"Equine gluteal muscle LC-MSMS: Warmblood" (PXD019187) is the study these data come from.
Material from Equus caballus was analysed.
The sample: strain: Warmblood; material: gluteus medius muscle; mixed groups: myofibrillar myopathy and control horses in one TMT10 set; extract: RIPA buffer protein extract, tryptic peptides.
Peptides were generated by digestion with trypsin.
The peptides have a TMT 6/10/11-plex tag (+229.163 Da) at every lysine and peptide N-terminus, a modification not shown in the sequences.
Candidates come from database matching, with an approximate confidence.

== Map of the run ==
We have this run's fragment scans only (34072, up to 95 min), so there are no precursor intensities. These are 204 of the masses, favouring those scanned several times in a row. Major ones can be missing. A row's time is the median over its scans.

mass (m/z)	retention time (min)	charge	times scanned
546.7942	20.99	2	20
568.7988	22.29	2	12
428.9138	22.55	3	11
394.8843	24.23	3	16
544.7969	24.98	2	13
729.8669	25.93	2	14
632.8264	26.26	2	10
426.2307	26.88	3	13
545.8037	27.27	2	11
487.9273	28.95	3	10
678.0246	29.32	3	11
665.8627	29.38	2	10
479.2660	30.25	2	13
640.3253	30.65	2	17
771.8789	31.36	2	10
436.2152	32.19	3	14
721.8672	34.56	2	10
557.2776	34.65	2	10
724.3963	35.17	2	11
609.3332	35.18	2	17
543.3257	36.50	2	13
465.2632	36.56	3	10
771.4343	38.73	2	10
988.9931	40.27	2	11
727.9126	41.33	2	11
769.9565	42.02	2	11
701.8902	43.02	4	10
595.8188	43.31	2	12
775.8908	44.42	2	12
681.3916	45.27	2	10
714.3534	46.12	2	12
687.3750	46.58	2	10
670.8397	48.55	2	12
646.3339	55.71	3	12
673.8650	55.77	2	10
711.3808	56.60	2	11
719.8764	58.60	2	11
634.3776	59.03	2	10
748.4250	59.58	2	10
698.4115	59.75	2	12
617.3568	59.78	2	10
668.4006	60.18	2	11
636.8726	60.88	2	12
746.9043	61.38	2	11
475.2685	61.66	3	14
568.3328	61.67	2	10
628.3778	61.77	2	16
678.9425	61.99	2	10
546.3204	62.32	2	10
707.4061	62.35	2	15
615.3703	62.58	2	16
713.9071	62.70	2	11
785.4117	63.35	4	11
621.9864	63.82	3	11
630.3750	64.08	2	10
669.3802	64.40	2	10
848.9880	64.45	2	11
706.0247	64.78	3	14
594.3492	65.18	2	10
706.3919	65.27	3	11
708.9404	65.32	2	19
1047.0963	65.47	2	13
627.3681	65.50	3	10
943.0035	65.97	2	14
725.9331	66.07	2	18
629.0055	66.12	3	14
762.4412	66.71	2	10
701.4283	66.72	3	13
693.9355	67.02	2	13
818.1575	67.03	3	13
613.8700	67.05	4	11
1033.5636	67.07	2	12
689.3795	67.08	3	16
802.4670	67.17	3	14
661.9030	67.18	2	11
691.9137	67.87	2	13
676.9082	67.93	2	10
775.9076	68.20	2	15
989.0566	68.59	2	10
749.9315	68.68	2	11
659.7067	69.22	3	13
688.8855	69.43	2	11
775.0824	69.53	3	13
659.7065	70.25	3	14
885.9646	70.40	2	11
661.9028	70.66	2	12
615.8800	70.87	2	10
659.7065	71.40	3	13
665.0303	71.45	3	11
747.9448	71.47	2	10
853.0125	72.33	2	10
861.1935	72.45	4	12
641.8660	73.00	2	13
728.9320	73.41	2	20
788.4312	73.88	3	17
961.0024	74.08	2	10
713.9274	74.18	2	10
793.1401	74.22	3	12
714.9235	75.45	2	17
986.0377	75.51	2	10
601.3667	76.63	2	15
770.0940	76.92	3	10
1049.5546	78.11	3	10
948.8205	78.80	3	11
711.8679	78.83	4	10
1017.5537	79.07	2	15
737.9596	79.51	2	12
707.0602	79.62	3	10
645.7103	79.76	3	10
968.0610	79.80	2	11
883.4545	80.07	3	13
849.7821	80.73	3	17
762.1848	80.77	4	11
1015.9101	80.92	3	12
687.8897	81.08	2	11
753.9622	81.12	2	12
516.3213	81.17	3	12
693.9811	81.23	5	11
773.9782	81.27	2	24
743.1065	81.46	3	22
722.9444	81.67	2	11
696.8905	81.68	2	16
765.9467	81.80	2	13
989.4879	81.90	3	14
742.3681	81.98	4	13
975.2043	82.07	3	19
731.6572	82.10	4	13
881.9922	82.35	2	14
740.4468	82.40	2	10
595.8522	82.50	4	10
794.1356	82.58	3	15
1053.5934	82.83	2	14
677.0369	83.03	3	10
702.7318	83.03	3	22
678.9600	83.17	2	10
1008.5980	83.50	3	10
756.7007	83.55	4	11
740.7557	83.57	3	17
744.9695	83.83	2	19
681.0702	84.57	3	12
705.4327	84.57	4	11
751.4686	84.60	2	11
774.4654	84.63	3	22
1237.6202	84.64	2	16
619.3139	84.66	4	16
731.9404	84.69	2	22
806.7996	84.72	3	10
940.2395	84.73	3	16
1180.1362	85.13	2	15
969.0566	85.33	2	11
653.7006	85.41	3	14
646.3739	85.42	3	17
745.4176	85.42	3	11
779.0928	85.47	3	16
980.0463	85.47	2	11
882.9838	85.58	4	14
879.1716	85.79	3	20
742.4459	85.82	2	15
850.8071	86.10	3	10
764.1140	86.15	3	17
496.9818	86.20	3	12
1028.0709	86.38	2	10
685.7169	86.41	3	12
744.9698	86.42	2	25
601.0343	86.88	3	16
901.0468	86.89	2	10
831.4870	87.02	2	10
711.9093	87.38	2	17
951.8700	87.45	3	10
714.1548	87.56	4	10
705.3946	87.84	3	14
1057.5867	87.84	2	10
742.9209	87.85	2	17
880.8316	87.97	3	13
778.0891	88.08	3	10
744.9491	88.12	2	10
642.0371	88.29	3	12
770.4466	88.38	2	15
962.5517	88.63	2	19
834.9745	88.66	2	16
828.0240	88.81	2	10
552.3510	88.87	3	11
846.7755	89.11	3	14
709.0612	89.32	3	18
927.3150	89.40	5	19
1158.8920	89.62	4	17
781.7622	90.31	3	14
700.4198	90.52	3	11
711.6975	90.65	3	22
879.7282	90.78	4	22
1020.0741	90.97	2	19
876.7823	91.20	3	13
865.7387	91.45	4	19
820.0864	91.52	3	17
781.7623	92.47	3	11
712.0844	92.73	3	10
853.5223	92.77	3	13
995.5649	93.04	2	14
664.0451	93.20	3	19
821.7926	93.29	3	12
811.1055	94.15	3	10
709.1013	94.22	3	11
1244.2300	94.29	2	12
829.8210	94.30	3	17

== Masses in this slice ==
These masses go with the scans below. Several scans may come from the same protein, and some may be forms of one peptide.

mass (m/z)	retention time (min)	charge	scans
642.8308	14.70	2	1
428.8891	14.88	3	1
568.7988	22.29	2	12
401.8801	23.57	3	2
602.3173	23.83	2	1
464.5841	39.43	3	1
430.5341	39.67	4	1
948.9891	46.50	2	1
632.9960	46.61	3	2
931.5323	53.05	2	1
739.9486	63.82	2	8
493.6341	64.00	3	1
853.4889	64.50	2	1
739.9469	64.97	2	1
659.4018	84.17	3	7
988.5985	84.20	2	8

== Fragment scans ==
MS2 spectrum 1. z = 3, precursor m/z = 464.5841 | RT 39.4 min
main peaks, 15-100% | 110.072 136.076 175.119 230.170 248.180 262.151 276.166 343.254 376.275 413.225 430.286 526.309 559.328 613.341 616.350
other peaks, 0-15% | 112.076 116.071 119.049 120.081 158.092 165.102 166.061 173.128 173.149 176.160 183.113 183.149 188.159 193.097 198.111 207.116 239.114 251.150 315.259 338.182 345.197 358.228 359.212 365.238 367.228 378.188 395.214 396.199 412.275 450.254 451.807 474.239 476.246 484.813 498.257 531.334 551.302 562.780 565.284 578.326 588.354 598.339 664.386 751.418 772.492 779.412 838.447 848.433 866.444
Candidate sequences:
1. LSEGYSIHTR | almost certain, 99%
Marked peaks: 110.07 (Imm-H); 136.08 (Imm-Y); 158.09 (y1-NH3); 175.12 (y1); 198.11 (y3-H2O++); 207.12 (y3++); 230.17 (tag ion); 239.11 (internal HT); 251.15 (internal IH); 276.17 (y2); 315.26 (a1); 338.18 (internal SIH); 343.25 (b1); 395.21 (y3-H2O); 396.20 (y3-NH3); 412.28 (b2-H2O); 413.23 (y3); 430.29 (b2); 526.31 (y4); 531.33 (a3); 559.33 (b3); 588.35 (a4); 598.34 (b4-H2O); 613.34 (y5); 616.35 (b4); 751.42 (a5); 779.41 (b5); 838.45 (a6); 848.43 (b6-H2O); 866.44 (b6)

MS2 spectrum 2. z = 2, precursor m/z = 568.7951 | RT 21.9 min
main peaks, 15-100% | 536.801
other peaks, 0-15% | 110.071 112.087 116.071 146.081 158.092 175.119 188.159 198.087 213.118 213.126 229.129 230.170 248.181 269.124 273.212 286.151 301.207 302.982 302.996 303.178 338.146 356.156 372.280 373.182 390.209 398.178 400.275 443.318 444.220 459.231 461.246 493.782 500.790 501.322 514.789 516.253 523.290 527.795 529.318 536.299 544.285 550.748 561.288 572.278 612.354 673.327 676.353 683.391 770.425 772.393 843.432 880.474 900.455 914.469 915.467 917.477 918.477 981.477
Candidate sequences:
1. AVEM[+15.9949]ASQR | almost certain, 99%
Marked peaks: 112.09 (Imm-R-NH3); 158.09 (y1-NH3); 175.12 (y1); 230.17 (tag ion); 273.21 (a1); 286.15 (y2-NH3); 301.21 (b1); 303.18 (y2); 372.28 (a2); 373.18 (y3-NH3); 390.21 (y3); 400.28 (b2); 444.22 (y4-NH3); 461.25 (y4); 501.32 (a3); 529.32 (b3); 536.80 (p-CH4SO++); 544.29 (y5-CH4SO); 612.35 (b4-CH4SO); 673.33 (y6-CH4SO); 676.35 (b4); 683.39 (b5-CH4SO); 770.43 (b6-CH4SO); 772.39 (y7-CH4SO)

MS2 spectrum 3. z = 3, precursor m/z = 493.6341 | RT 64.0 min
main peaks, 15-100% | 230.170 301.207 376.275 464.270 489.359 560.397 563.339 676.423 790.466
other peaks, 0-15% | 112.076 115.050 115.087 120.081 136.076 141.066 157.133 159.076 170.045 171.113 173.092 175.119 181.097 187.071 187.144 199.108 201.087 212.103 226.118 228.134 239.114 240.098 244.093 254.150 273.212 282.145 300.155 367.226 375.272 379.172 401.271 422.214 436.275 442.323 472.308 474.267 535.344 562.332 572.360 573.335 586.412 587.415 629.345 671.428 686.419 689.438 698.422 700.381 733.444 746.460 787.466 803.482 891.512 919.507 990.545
Candidate sequences:
1. AYVLGGEALK | almost certain, 99%
Marked peaks: 115.05 (internal GG); 136.08 (Imm-Y); 159.08 (internal GE-CO); 171.11 (internal LG); 173.09 (internal EA-CO); 187.07 (internal GE); 201.09 (internal EA); 228.13 (internal LGG); 230.17 (tag ion); 244.09 (internal GGE); 273.21 (a1); 301.21 (b1); 376.28 (y1); 436.28 (a2); 464.27 (b2); 489.36 (y2); 535.34 (a3); 560.40 (y3); 563.34 (b3); 671.43 (y4-H2O); 676.42 (b4); 689.44 (y4); 733.44 (b5); 746.46 (y5); 790.47 (b6); 803.48 (y6); 891.51 (a7); 919.51 (b7); 990.55 (b8)

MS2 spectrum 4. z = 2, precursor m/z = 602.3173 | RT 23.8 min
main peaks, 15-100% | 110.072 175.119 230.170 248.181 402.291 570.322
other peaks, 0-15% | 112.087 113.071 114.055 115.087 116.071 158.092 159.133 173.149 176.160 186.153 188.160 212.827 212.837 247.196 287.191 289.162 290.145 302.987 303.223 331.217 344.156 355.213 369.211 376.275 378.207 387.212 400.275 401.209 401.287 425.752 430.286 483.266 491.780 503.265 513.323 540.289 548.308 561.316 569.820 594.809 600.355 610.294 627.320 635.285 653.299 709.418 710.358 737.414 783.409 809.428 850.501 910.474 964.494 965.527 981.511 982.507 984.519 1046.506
Candidate sequences:
1. TVM[+15.9949]SHLDR | almost certain, 99%
Marked peaks: 110.07 (Imm-H); 112.09 (Imm-R-NH3); 158.09 (y1-NH3); 175.12 (y1); 230.17 (tag ion); 290.15 (y2); 303.22 (a1); 331.22 (b1); 401.21 (b5++); 402.29 (a2); 430.29 (b2); 513.32 (b3-CH4SO); 540.29 (y4); 570.32 (p-CH4SO++); 600.36 (b4-CH4SO); 610.29 (y5-NH3); 627.32 (y5); 710.36 (y6-CH4SO); 737.41 (b5-CH4SO); 809.43 (y7-CH4SO); 850.50 (b6-CH4SO); 965.53 (b7-CH4SO)

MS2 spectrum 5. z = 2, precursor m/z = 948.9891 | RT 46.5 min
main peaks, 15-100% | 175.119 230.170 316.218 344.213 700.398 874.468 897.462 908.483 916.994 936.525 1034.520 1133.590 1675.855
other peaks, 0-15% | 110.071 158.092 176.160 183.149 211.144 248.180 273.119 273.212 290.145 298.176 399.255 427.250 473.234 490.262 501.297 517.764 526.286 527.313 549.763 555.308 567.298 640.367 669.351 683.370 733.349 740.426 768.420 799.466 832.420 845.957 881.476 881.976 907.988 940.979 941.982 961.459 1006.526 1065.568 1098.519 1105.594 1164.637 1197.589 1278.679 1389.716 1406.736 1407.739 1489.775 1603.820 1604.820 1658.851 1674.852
Candidate sequences:
1. NM[+15.9949]QNVEHVPLSLDR | almost certain, 99%
Marked peaks: 110.07 (Imm-H); 158.09 (y1-NH3); 175.12 (y1); 230.17 (tag ion); 273.12 (y2-NH3); 290.15 (y2); 298.18 (internal PLS); 316.22 (a1); 344.21 (b1); 427.25 (b2-CH4SO); 473.23 (b2-H2O); 490.26 (y4); 526.29 (internal PLSLD); 549.76 (b7++); 555.31 (b3-CH4SO); 669.35 (b4-CH4SO); 683.37 (y6-NH3); 700.40 (y6); 733.35 (b4); 768.42 (b5-CH4SO); 799.47 (y7); 832.42 (b5); 897.46 (b6-CH4SO); 916.99 (p-CH4SO++); 936.53 (y8); 961.46 (b6); 1034.52 (b7-CH4SO); 1065.57 (y9); 1098.52 (b7); 1133.59 (b8-CH4SO); 1164.64 (y10); 1197.59 (b8); 1278.68 (y11); 1389.72 (b10-H2O); 1406.74 (y12); 1407.74 (y12 13C); 1489.78 (y13-CH4SO)

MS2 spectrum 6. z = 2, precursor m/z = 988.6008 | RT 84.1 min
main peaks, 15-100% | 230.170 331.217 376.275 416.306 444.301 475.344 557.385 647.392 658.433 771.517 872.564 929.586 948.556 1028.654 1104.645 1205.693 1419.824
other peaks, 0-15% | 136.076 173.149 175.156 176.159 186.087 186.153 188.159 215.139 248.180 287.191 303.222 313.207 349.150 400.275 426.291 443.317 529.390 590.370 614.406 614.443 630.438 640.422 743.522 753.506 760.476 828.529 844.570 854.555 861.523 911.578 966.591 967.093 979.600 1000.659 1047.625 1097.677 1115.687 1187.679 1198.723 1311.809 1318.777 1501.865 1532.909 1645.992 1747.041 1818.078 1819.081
Candidate sequences:
1. TILTLTGVSTLGDVK | almost certain, 99%
Marked peaks: 215.14 (internal LT); 230.17 (tag ion); 303.22 (a1); 331.22 (b1); 376.28 (y1); 416.31 (a2); 426.29 (b2-H2O); 444.30 (b2); 475.34 (y2); 529.39 (a3); 557.39 (b3); 590.37 (y3); 630.44 (a4); 640.42 (b4-H2O); 647.39 (y4); 658.43 (b4); 743.52 (a5); 753.51 (b5-H2O); 760.48 (y5); 771.52 (b5); 844.57 (a6); 854.56 (b6-H2O); 861.52 (y6); 872.56 (b6); 911.58 (b7-H2O); 929.59 (b7); 948.56 (y7); 979.60 (p-H2O++); 1000.66 (a8); 1028.65 (b8); 1047.63 (y8); 1097.68 (b9-H2O); 1104.65 (y9); 1115.69 (b9); 1187.68 (y10-H2O); 1198.72 (b10-H2O); 1205.69 (y10); 1311.81 (b11-H2O); 1318.78 (y11); 1419.82 (y12); 1501.87 (b13); 1532.91 (y13); 1645.99 (y14)

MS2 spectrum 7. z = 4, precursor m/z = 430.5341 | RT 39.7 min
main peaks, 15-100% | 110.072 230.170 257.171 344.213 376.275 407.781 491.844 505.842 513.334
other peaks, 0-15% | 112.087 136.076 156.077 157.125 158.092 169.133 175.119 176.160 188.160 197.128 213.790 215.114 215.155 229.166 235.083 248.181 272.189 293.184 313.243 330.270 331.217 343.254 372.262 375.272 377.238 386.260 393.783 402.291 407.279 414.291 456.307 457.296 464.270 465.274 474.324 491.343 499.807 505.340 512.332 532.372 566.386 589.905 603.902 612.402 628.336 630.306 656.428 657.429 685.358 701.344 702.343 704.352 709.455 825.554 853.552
Candidate sequences:
1. NLKPVPVHK | almost certain, 99%
Marked peaks: 110.07 (Imm-H); 169.13 (internal PV-CO); 197.13 (internal PV); 230.17 (tag ion); 257.17 (y2++); 344.21 (b1); 376.28 (y1); 407.78 (b3++); 456.31 (b4++); 457.30 (b2); 505.84 (b5++); 513.33 (y2); 603.90 (b7++); 612.40 (y3); 709.46 (y4)

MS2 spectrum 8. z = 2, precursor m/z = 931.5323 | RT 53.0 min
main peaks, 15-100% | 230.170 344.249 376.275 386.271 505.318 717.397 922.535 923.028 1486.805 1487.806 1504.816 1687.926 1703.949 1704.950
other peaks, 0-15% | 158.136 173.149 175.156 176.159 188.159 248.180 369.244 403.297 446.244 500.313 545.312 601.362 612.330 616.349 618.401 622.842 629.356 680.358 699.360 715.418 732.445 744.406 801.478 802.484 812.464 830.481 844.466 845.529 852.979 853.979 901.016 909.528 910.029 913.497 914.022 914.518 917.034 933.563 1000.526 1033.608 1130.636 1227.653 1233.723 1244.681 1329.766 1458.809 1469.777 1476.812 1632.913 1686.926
Candidate sequences:
1. RNESLTSLNLEK | almost certain, 99%
Marked peaks: 230.17 (tag ion); 376.28 (y1); 386.27 (b1); 500.31 (b2); 505.32 (y2); 601.36 (a3); 612.33 (b3-NH3); 618.40 (y3); 622.84 (b9++); 629.36 (b3); 699.36 (b4-NH3); 715.42 (y4-NH3); 732.45 (y4); 845.53 (y5); 913.50 (b6-NH3); 922.54 (p-H2O++); 923.03 (p-NH3++); 1000.53 (b7-NH3); 1033.61 (y7); 1130.64 (b8); 1227.65 (b9-NH3); 1233.72 (y9); 1244.68 (b9); 1458.81 (y11-H2O); 1469.78 (b11-NH3); 1476.81 (y11); 1486.81 (b11); 1487.81 (b11 13C)

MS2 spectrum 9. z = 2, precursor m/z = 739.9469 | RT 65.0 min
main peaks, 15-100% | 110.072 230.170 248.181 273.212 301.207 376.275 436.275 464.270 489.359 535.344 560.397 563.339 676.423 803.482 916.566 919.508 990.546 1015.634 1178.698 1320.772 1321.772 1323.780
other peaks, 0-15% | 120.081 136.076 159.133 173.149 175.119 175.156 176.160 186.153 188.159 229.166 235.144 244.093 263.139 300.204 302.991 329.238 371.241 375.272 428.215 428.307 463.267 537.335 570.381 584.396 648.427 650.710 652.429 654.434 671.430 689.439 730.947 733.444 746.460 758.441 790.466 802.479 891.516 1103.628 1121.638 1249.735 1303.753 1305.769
The same neutral mass as scan 3, at another charge. The peaks in common include scan 3's b7, b8, y1, y2, y3, y4, y5 and y6.
Candidate sequences:
1. AYVLGGEALK | almost certain, 99%
Marked peaks: 136.08 (Imm-Y); 230.17 (tag ion); 235.14 (internal YV-CO); 244.09 (internal GGE); 263.14 (internal YV); 273.21 (a1); 301.21 (b1); 376.28 (y1); 436.28 (a2); 464.27 (b2); 489.36 (y2); 535.34 (a3); 560.40 (y3); 563.34 (b3); 648.43 (a4); 671.43 (y4-H2O); 676.42 (b4); 689.44 (y4); 730.95 (p-H2O++); 733.44 (b5); 746.46 (y5); 790.47 (b6); 803.48 (y6); 891.52 (a7); 916.57 (y7); 919.51 (b7); 990.55 (b8); 1015.63 (y8); 1103.63 (b9); 1178.70 (y9)

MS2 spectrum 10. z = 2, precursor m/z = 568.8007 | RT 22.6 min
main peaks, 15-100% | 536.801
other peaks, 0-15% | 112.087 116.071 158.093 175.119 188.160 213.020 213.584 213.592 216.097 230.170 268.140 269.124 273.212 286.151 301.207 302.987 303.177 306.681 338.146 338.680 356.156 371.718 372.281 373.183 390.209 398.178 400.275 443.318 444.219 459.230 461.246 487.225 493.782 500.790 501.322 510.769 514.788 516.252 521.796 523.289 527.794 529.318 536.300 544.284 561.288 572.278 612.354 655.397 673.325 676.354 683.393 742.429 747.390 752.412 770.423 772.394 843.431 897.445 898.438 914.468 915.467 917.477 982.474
The same precursor as scan 2. Shared peaks include scan 2's b1, b2, b3, b4, y1, y2, y3 and y4.
Candidate sequences:
1. AVEM[+15.9949]ASQR | almost certain, 99%
Marked peaks: 112.09 (Imm-R-NH3); 158.09 (y1-NH3); 175.12 (y1); 230.17 (tag ion); 273.21 (a1); 286.15 (y2-NH3); 301.21 (b1); 303.18 (y2); 372.28 (a2); 373.18 (y3-NH3); 390.21 (y3); 400.28 (b2); 444.22 (y4-NH3); 461.25 (y4); 501.32 (a3); 529.32 (b3); 536.80 (p-CH4SO++); 544.28 (y5-CH4SO); 612.35 (b4-CH4SO); 673.33 (y6-CH4SO); 676.35 (b4); 683.39 (b5-CH4SO); 747.39 (b5); 770.42 (b6-CH4SO); 772.39 (y7-CH4SO)

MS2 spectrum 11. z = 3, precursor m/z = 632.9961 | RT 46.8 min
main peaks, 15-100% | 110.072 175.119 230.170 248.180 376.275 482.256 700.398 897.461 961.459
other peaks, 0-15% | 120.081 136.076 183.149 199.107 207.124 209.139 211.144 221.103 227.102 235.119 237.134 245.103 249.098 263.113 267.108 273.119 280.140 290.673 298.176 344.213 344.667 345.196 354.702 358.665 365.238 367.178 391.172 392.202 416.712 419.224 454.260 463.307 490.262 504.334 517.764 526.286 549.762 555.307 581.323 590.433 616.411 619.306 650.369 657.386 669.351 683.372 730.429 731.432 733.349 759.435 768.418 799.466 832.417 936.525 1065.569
Same neutral mass as scan 5, in a different charge state and at about the same time. Recurring here: that scan's b6, b7++, y1, y4, y6, y7, y8 and y9.
Candidate sequences:
1. NM[+15.9949]QNVEHVPLSLDR | almost certain, 99%
Marked peaks: 110.07 (Imm-H); 175.12 (y1); 183.15 (internal PL-CO); 209.14 (internal HV-CO); 211.14 (internal PL); 230.17 (tag ion); 237.13 (internal HV); 249.10 (internal EH-H2O); 267.11 (internal EH); 273.12 (y2-NH3); 298.18 (internal PLS); 344.21 (b1); 490.26 (y4); 526.29 (internal PLSLD); 549.76 (b7++); 555.31 (b3-CH4SO); 619.31 (b3); 669.35 (b4-CH4SO); 683.37 (y6-NH3); 700.40 (y6); 733.35 (b4); 768.42 (b5-CH4SO); 799.47 (y7); 832.42 (b5); 897.46 (b6-CH4SO); 936.53 (y8); 961.46 (b6); 1065.57 (y9)

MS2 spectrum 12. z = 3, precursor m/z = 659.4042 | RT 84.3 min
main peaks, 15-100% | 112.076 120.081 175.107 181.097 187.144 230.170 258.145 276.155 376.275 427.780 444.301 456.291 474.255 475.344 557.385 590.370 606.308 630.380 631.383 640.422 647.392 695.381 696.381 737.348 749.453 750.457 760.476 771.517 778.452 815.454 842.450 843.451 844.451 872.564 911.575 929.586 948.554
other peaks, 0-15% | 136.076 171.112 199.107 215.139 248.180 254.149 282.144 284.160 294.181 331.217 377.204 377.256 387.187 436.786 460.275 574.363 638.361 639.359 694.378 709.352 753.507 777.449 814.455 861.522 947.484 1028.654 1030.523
The same neutral mass as scan 6, in a different charge state and at about the same time. Shared peaks include scan 6's b8, y1, y2, y3, y4, y5, y6 and y7.
Candidate sequences:
1. TILTLTGVSTLGDVK | almost certain, 99%
Marked peaks: 230.17 (tag ion); 258.15 (internal TGV); 331.22 (b1); 376.28 (y1); 387.19 (internal TLGD); 444.30 (b2); 475.34 (y2); 557.39 (b3); 590.37 (y3); 640.42 (b4-H2O); 647.39 (y4); 753.51 (b5-H2O); 760.48 (y5); 771.52 (b5); 861.52 (y6); 872.56 (b6); 911.58 (b7-H2O); 929.59 (b7); 948.55 (y7); 1028.65 (b8)

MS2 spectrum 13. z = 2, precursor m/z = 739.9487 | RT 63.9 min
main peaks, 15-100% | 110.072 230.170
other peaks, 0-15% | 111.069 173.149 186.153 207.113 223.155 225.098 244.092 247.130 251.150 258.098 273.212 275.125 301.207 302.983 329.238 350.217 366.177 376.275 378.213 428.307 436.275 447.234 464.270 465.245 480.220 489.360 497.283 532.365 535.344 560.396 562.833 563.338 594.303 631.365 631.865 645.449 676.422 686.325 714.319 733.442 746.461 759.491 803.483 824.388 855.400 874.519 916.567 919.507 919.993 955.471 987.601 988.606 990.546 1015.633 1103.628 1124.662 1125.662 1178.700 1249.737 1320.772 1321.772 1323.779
The same neutral mass as scan 3, at another charge and at about the same time. Shared peaks include that scan's b5, b7, b8, y1, y2, y3, y5 and y6.
Candidate sequences:
1. AYVLGGEALK | almost certain, 99%
Marked peaks: 230.17 (tag ion); 244.09 (internal GGE); 273.21 (a1); 301.21 (b1); 376.28 (y1); 436.28 (a2); 464.27 (b2); 489.36 (y2); 535.34 (a3); 560.40 (y3); 563.34 (b3); 676.42 (b4); 733.44 (b5); 746.46 (y5); 803.48 (y6); 916.57 (y7); 919.51 (b7); 990.55 (b8); 1015.63 (y8); 1103.63 (b9); 1178.70 (y9)

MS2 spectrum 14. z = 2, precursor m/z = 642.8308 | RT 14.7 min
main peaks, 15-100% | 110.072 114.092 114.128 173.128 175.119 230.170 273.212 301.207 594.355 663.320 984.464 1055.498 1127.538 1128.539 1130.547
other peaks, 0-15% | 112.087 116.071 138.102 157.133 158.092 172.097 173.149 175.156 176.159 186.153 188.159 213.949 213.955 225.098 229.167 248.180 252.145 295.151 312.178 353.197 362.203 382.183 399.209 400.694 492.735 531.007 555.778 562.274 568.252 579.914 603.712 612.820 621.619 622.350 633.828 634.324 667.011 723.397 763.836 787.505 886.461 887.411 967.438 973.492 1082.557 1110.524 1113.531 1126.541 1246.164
Candidate sequences:
1. APSHTYSHR | almost certain, 99%
Marked peaks: 110.07 (Imm-H); 112.09 (Imm-R-NH3); 158.09 (y1-NH3); 175.12 (y1); 225.10 (internal SH); 230.17 (tag ion); 273.21 (a1); 295.15 (y2-NH3); 301.21 (b1); 312.18 (y2); 353.20 (b5-H2O++); 362.20 (b5++); 382.18 (y3-NH3); 399.21 (y3); 400.69 (y6++); 492.74 (y8++); 555.78 (b8++); 562.27 (y4); 594.36 (a4); 622.35 (b4); 633.83 (p-H2O++); 634.32 (p-NH3++); 663.32 (y5); 723.40 (b5); 886.46 (b6); 887.41 (y7); 967.44 (y8-NH3); 973.49 (b7); 984.46 (y8)

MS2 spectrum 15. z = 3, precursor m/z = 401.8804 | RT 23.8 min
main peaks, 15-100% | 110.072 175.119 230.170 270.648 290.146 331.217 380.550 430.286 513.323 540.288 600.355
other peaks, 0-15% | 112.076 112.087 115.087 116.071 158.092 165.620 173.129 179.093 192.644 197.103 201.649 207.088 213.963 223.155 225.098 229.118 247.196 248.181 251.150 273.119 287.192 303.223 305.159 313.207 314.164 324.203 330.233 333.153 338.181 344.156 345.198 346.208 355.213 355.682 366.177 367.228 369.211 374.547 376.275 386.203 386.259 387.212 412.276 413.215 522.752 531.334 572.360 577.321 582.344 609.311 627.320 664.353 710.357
Same neutral mass as scan 4, at another charge and at about the same time. Shared peaks include scan 4's b1, b2, y1, y2, y4 and y5.
Candidate sequences:
1. TVM[+15.9949]SHLDR | almost certain, 99%
Marked peaks: 110.07 (Imm-H); 112.09 (Imm-R-NH3); 158.09 (y1-NH3); 175.12 (y1); 197.10 (internal SH-CO); 207.09 (internal SH-H2O); 223.16 (internal HL-CO); 225.10 (internal SH); 229.12 (internal LD); 230.17 (tag ion); 251.15 (internal HL); 270.65 (y4++); 273.12 (y2-NH3); 290.15 (y2); 303.22 (a1); 305.16 (y5-H2O++); 314.16 (y5++); 331.22 (b1); 338.18 (internal SHL); 366.18 (internal HLD); 380.55 (p-CH4SO+++); 386.20 (y3-NH3); 412.28 (b2-H2O); 430.29 (b2); 513.32 (b3-CH4SO); 540.29 (y4); 577.32 (b3); 600.36 (b4-CH4SO); 609.31 (y5-H2O); 627.32 (y5); 664.35 (b4); 710.36 (y6-CH4SO)

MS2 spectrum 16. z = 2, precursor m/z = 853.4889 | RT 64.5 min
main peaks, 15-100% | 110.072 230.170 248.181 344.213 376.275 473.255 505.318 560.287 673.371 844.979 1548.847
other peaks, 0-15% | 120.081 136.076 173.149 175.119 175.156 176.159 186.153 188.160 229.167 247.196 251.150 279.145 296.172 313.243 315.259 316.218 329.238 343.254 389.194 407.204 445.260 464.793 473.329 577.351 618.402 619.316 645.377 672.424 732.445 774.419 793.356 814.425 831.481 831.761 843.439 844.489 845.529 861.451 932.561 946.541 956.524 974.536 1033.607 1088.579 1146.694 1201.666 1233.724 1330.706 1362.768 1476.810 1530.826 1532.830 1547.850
Against scan 8, the neutral mass is about 156.09 Da lighter. The peaks in common include that scan's y1, y2, y3, y4, y5, y7 and y9. Shifted by that mass: scan 8's b8 to 974.54 (b7 here), b9 to 1088.58 (b8 here), b11 to 1330.71 (b10 here).
Candidate sequences:
1. NESLTSLNLEK | almost certain, 99%
Marked peaks: 230.17 (tag ion); 316.22 (a1); 344.21 (b1); 376.28 (y1); 445.26 (a2); 473.26 (b2); 505.32 (y2); 560.29 (b3); 618.40 (y3); 645.38 (a4); 673.37 (b4); 732.45 (y4); 774.42 (b5); 843.44 (b6-H2O); 844.49 (p-H2O++); 844.98 (p-NH3++); 845.53 (y5); 861.45 (b6); 932.56 (y6); 946.54 (a7); 956.52 (b7-H2O); 974.54 (b7); 1033.61 (y7); 1088.58 (b8); 1146.69 (y8); 1201.67 (b9); 1233.72 (y9); 1330.71 (b10); 1362.77 (y10)

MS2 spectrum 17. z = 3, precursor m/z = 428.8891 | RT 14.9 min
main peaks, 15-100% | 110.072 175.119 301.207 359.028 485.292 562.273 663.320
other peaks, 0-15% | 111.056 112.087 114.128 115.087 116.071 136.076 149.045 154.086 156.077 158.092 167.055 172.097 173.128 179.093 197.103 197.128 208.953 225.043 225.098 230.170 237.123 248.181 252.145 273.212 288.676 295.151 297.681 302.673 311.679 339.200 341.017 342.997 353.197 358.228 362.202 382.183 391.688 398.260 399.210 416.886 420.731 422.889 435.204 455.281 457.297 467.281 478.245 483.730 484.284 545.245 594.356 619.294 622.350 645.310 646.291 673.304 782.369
Same neutral mass as scan 14, in a different charge state and at about the same time. Shared peaks include scan 14's b1, b4, b5++, y1, y3, y4 and y5.
Candidate sequences:
1. APSHTYSHR | almost certain, 99%
Marked peaks: 110.07 (Imm-H); 112.09 (Imm-R-NH3); 136.08 (Imm-Y); 158.09 (y1-NH3); 175.12 (y1); 197.10 (internal SH-CO); 225.10 (internal SH); 230.17 (tag ion); 273.21 (a1); 295.15 (y2-NH3); 301.21 (b1); 302.67 (b4-H2O++); 311.68 (b4++); 353.20 (b5-H2O++); 362.20 (b5++); 382.18 (y3-NH3); 391.69 (y6-H2O++); 398.26 (b2); 399.21 (y3); 422.89 (p-H2O+++); 435.20 (y7-H2O++); 457.30 (a3); 467.28 (b3-H2O); 478.25 (b7-H2O++); 483.73 (y8-H2O++); 485.29 (b3); 545.25 (y4-NH3); 562.27 (y4); 594.36 (a4); 622.35 (b4); 645.31 (y5-H2O); 646.29 (y5-NH3); 663.32 (y5); 782.37 (y6-H2O)

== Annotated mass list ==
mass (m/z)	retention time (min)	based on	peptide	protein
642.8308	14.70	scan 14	APSHTYSHR	FAM162A
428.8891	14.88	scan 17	APSHTYSHR	FAM162A
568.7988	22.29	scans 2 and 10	AVEM[+15.9949]ASQR	PGP
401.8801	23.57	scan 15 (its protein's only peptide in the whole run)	TVM[+15.9949]SHLDR	PTER (rests on one peptide)
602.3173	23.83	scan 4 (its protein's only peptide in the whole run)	TVM[+15.9949]SHLDR	PTER (rests on one peptide)
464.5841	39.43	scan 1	LSEGYSIHTR	PSMB1
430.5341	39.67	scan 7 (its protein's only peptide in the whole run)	NLKPVPVHK	NDUFV3 (rests on one peptide)
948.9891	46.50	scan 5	NM[+15.9949]QNVEHVPLSLDR	PSMB1
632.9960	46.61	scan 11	NM[+15.9949]QNVEHVPLSLDR	PSMB1
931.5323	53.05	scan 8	RNESLTSLNLEK	FAM162A
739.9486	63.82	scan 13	AYVLGGEALK	PGP
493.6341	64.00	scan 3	AYVLGGEALK	PGP
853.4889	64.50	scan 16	NESLTSLNLEK	FAM162A
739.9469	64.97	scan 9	AYVLGGEALK	PGP
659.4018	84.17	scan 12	TILTLTGVSTLGDVK	PGP
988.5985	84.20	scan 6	TILTLTGVSTLGDVK	PGP

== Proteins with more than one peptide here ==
- Scans 1, 5 and 11: 2 peptides of Proteasome subunit beta type-1 (PSMB1, F6YYB1). These scans cover residues 222-231 and 350-363 of its 406 residues.
- Scans 2, 3, 6, 9, 10, 12 and 13: 3 peptides of Glycerol-3-phosphate phosphatase (PGP, F6ZBD7). These scans cover residues 121-130, 221-228 and 276-290 of its 468 residues.
- Scans 8, 14, 16 and 17: 3 peptides of Protein FAM162A (FAM162A, A0A9L0QZR9). These scans cover residues 71-79 and 150-161 of its 176 residues.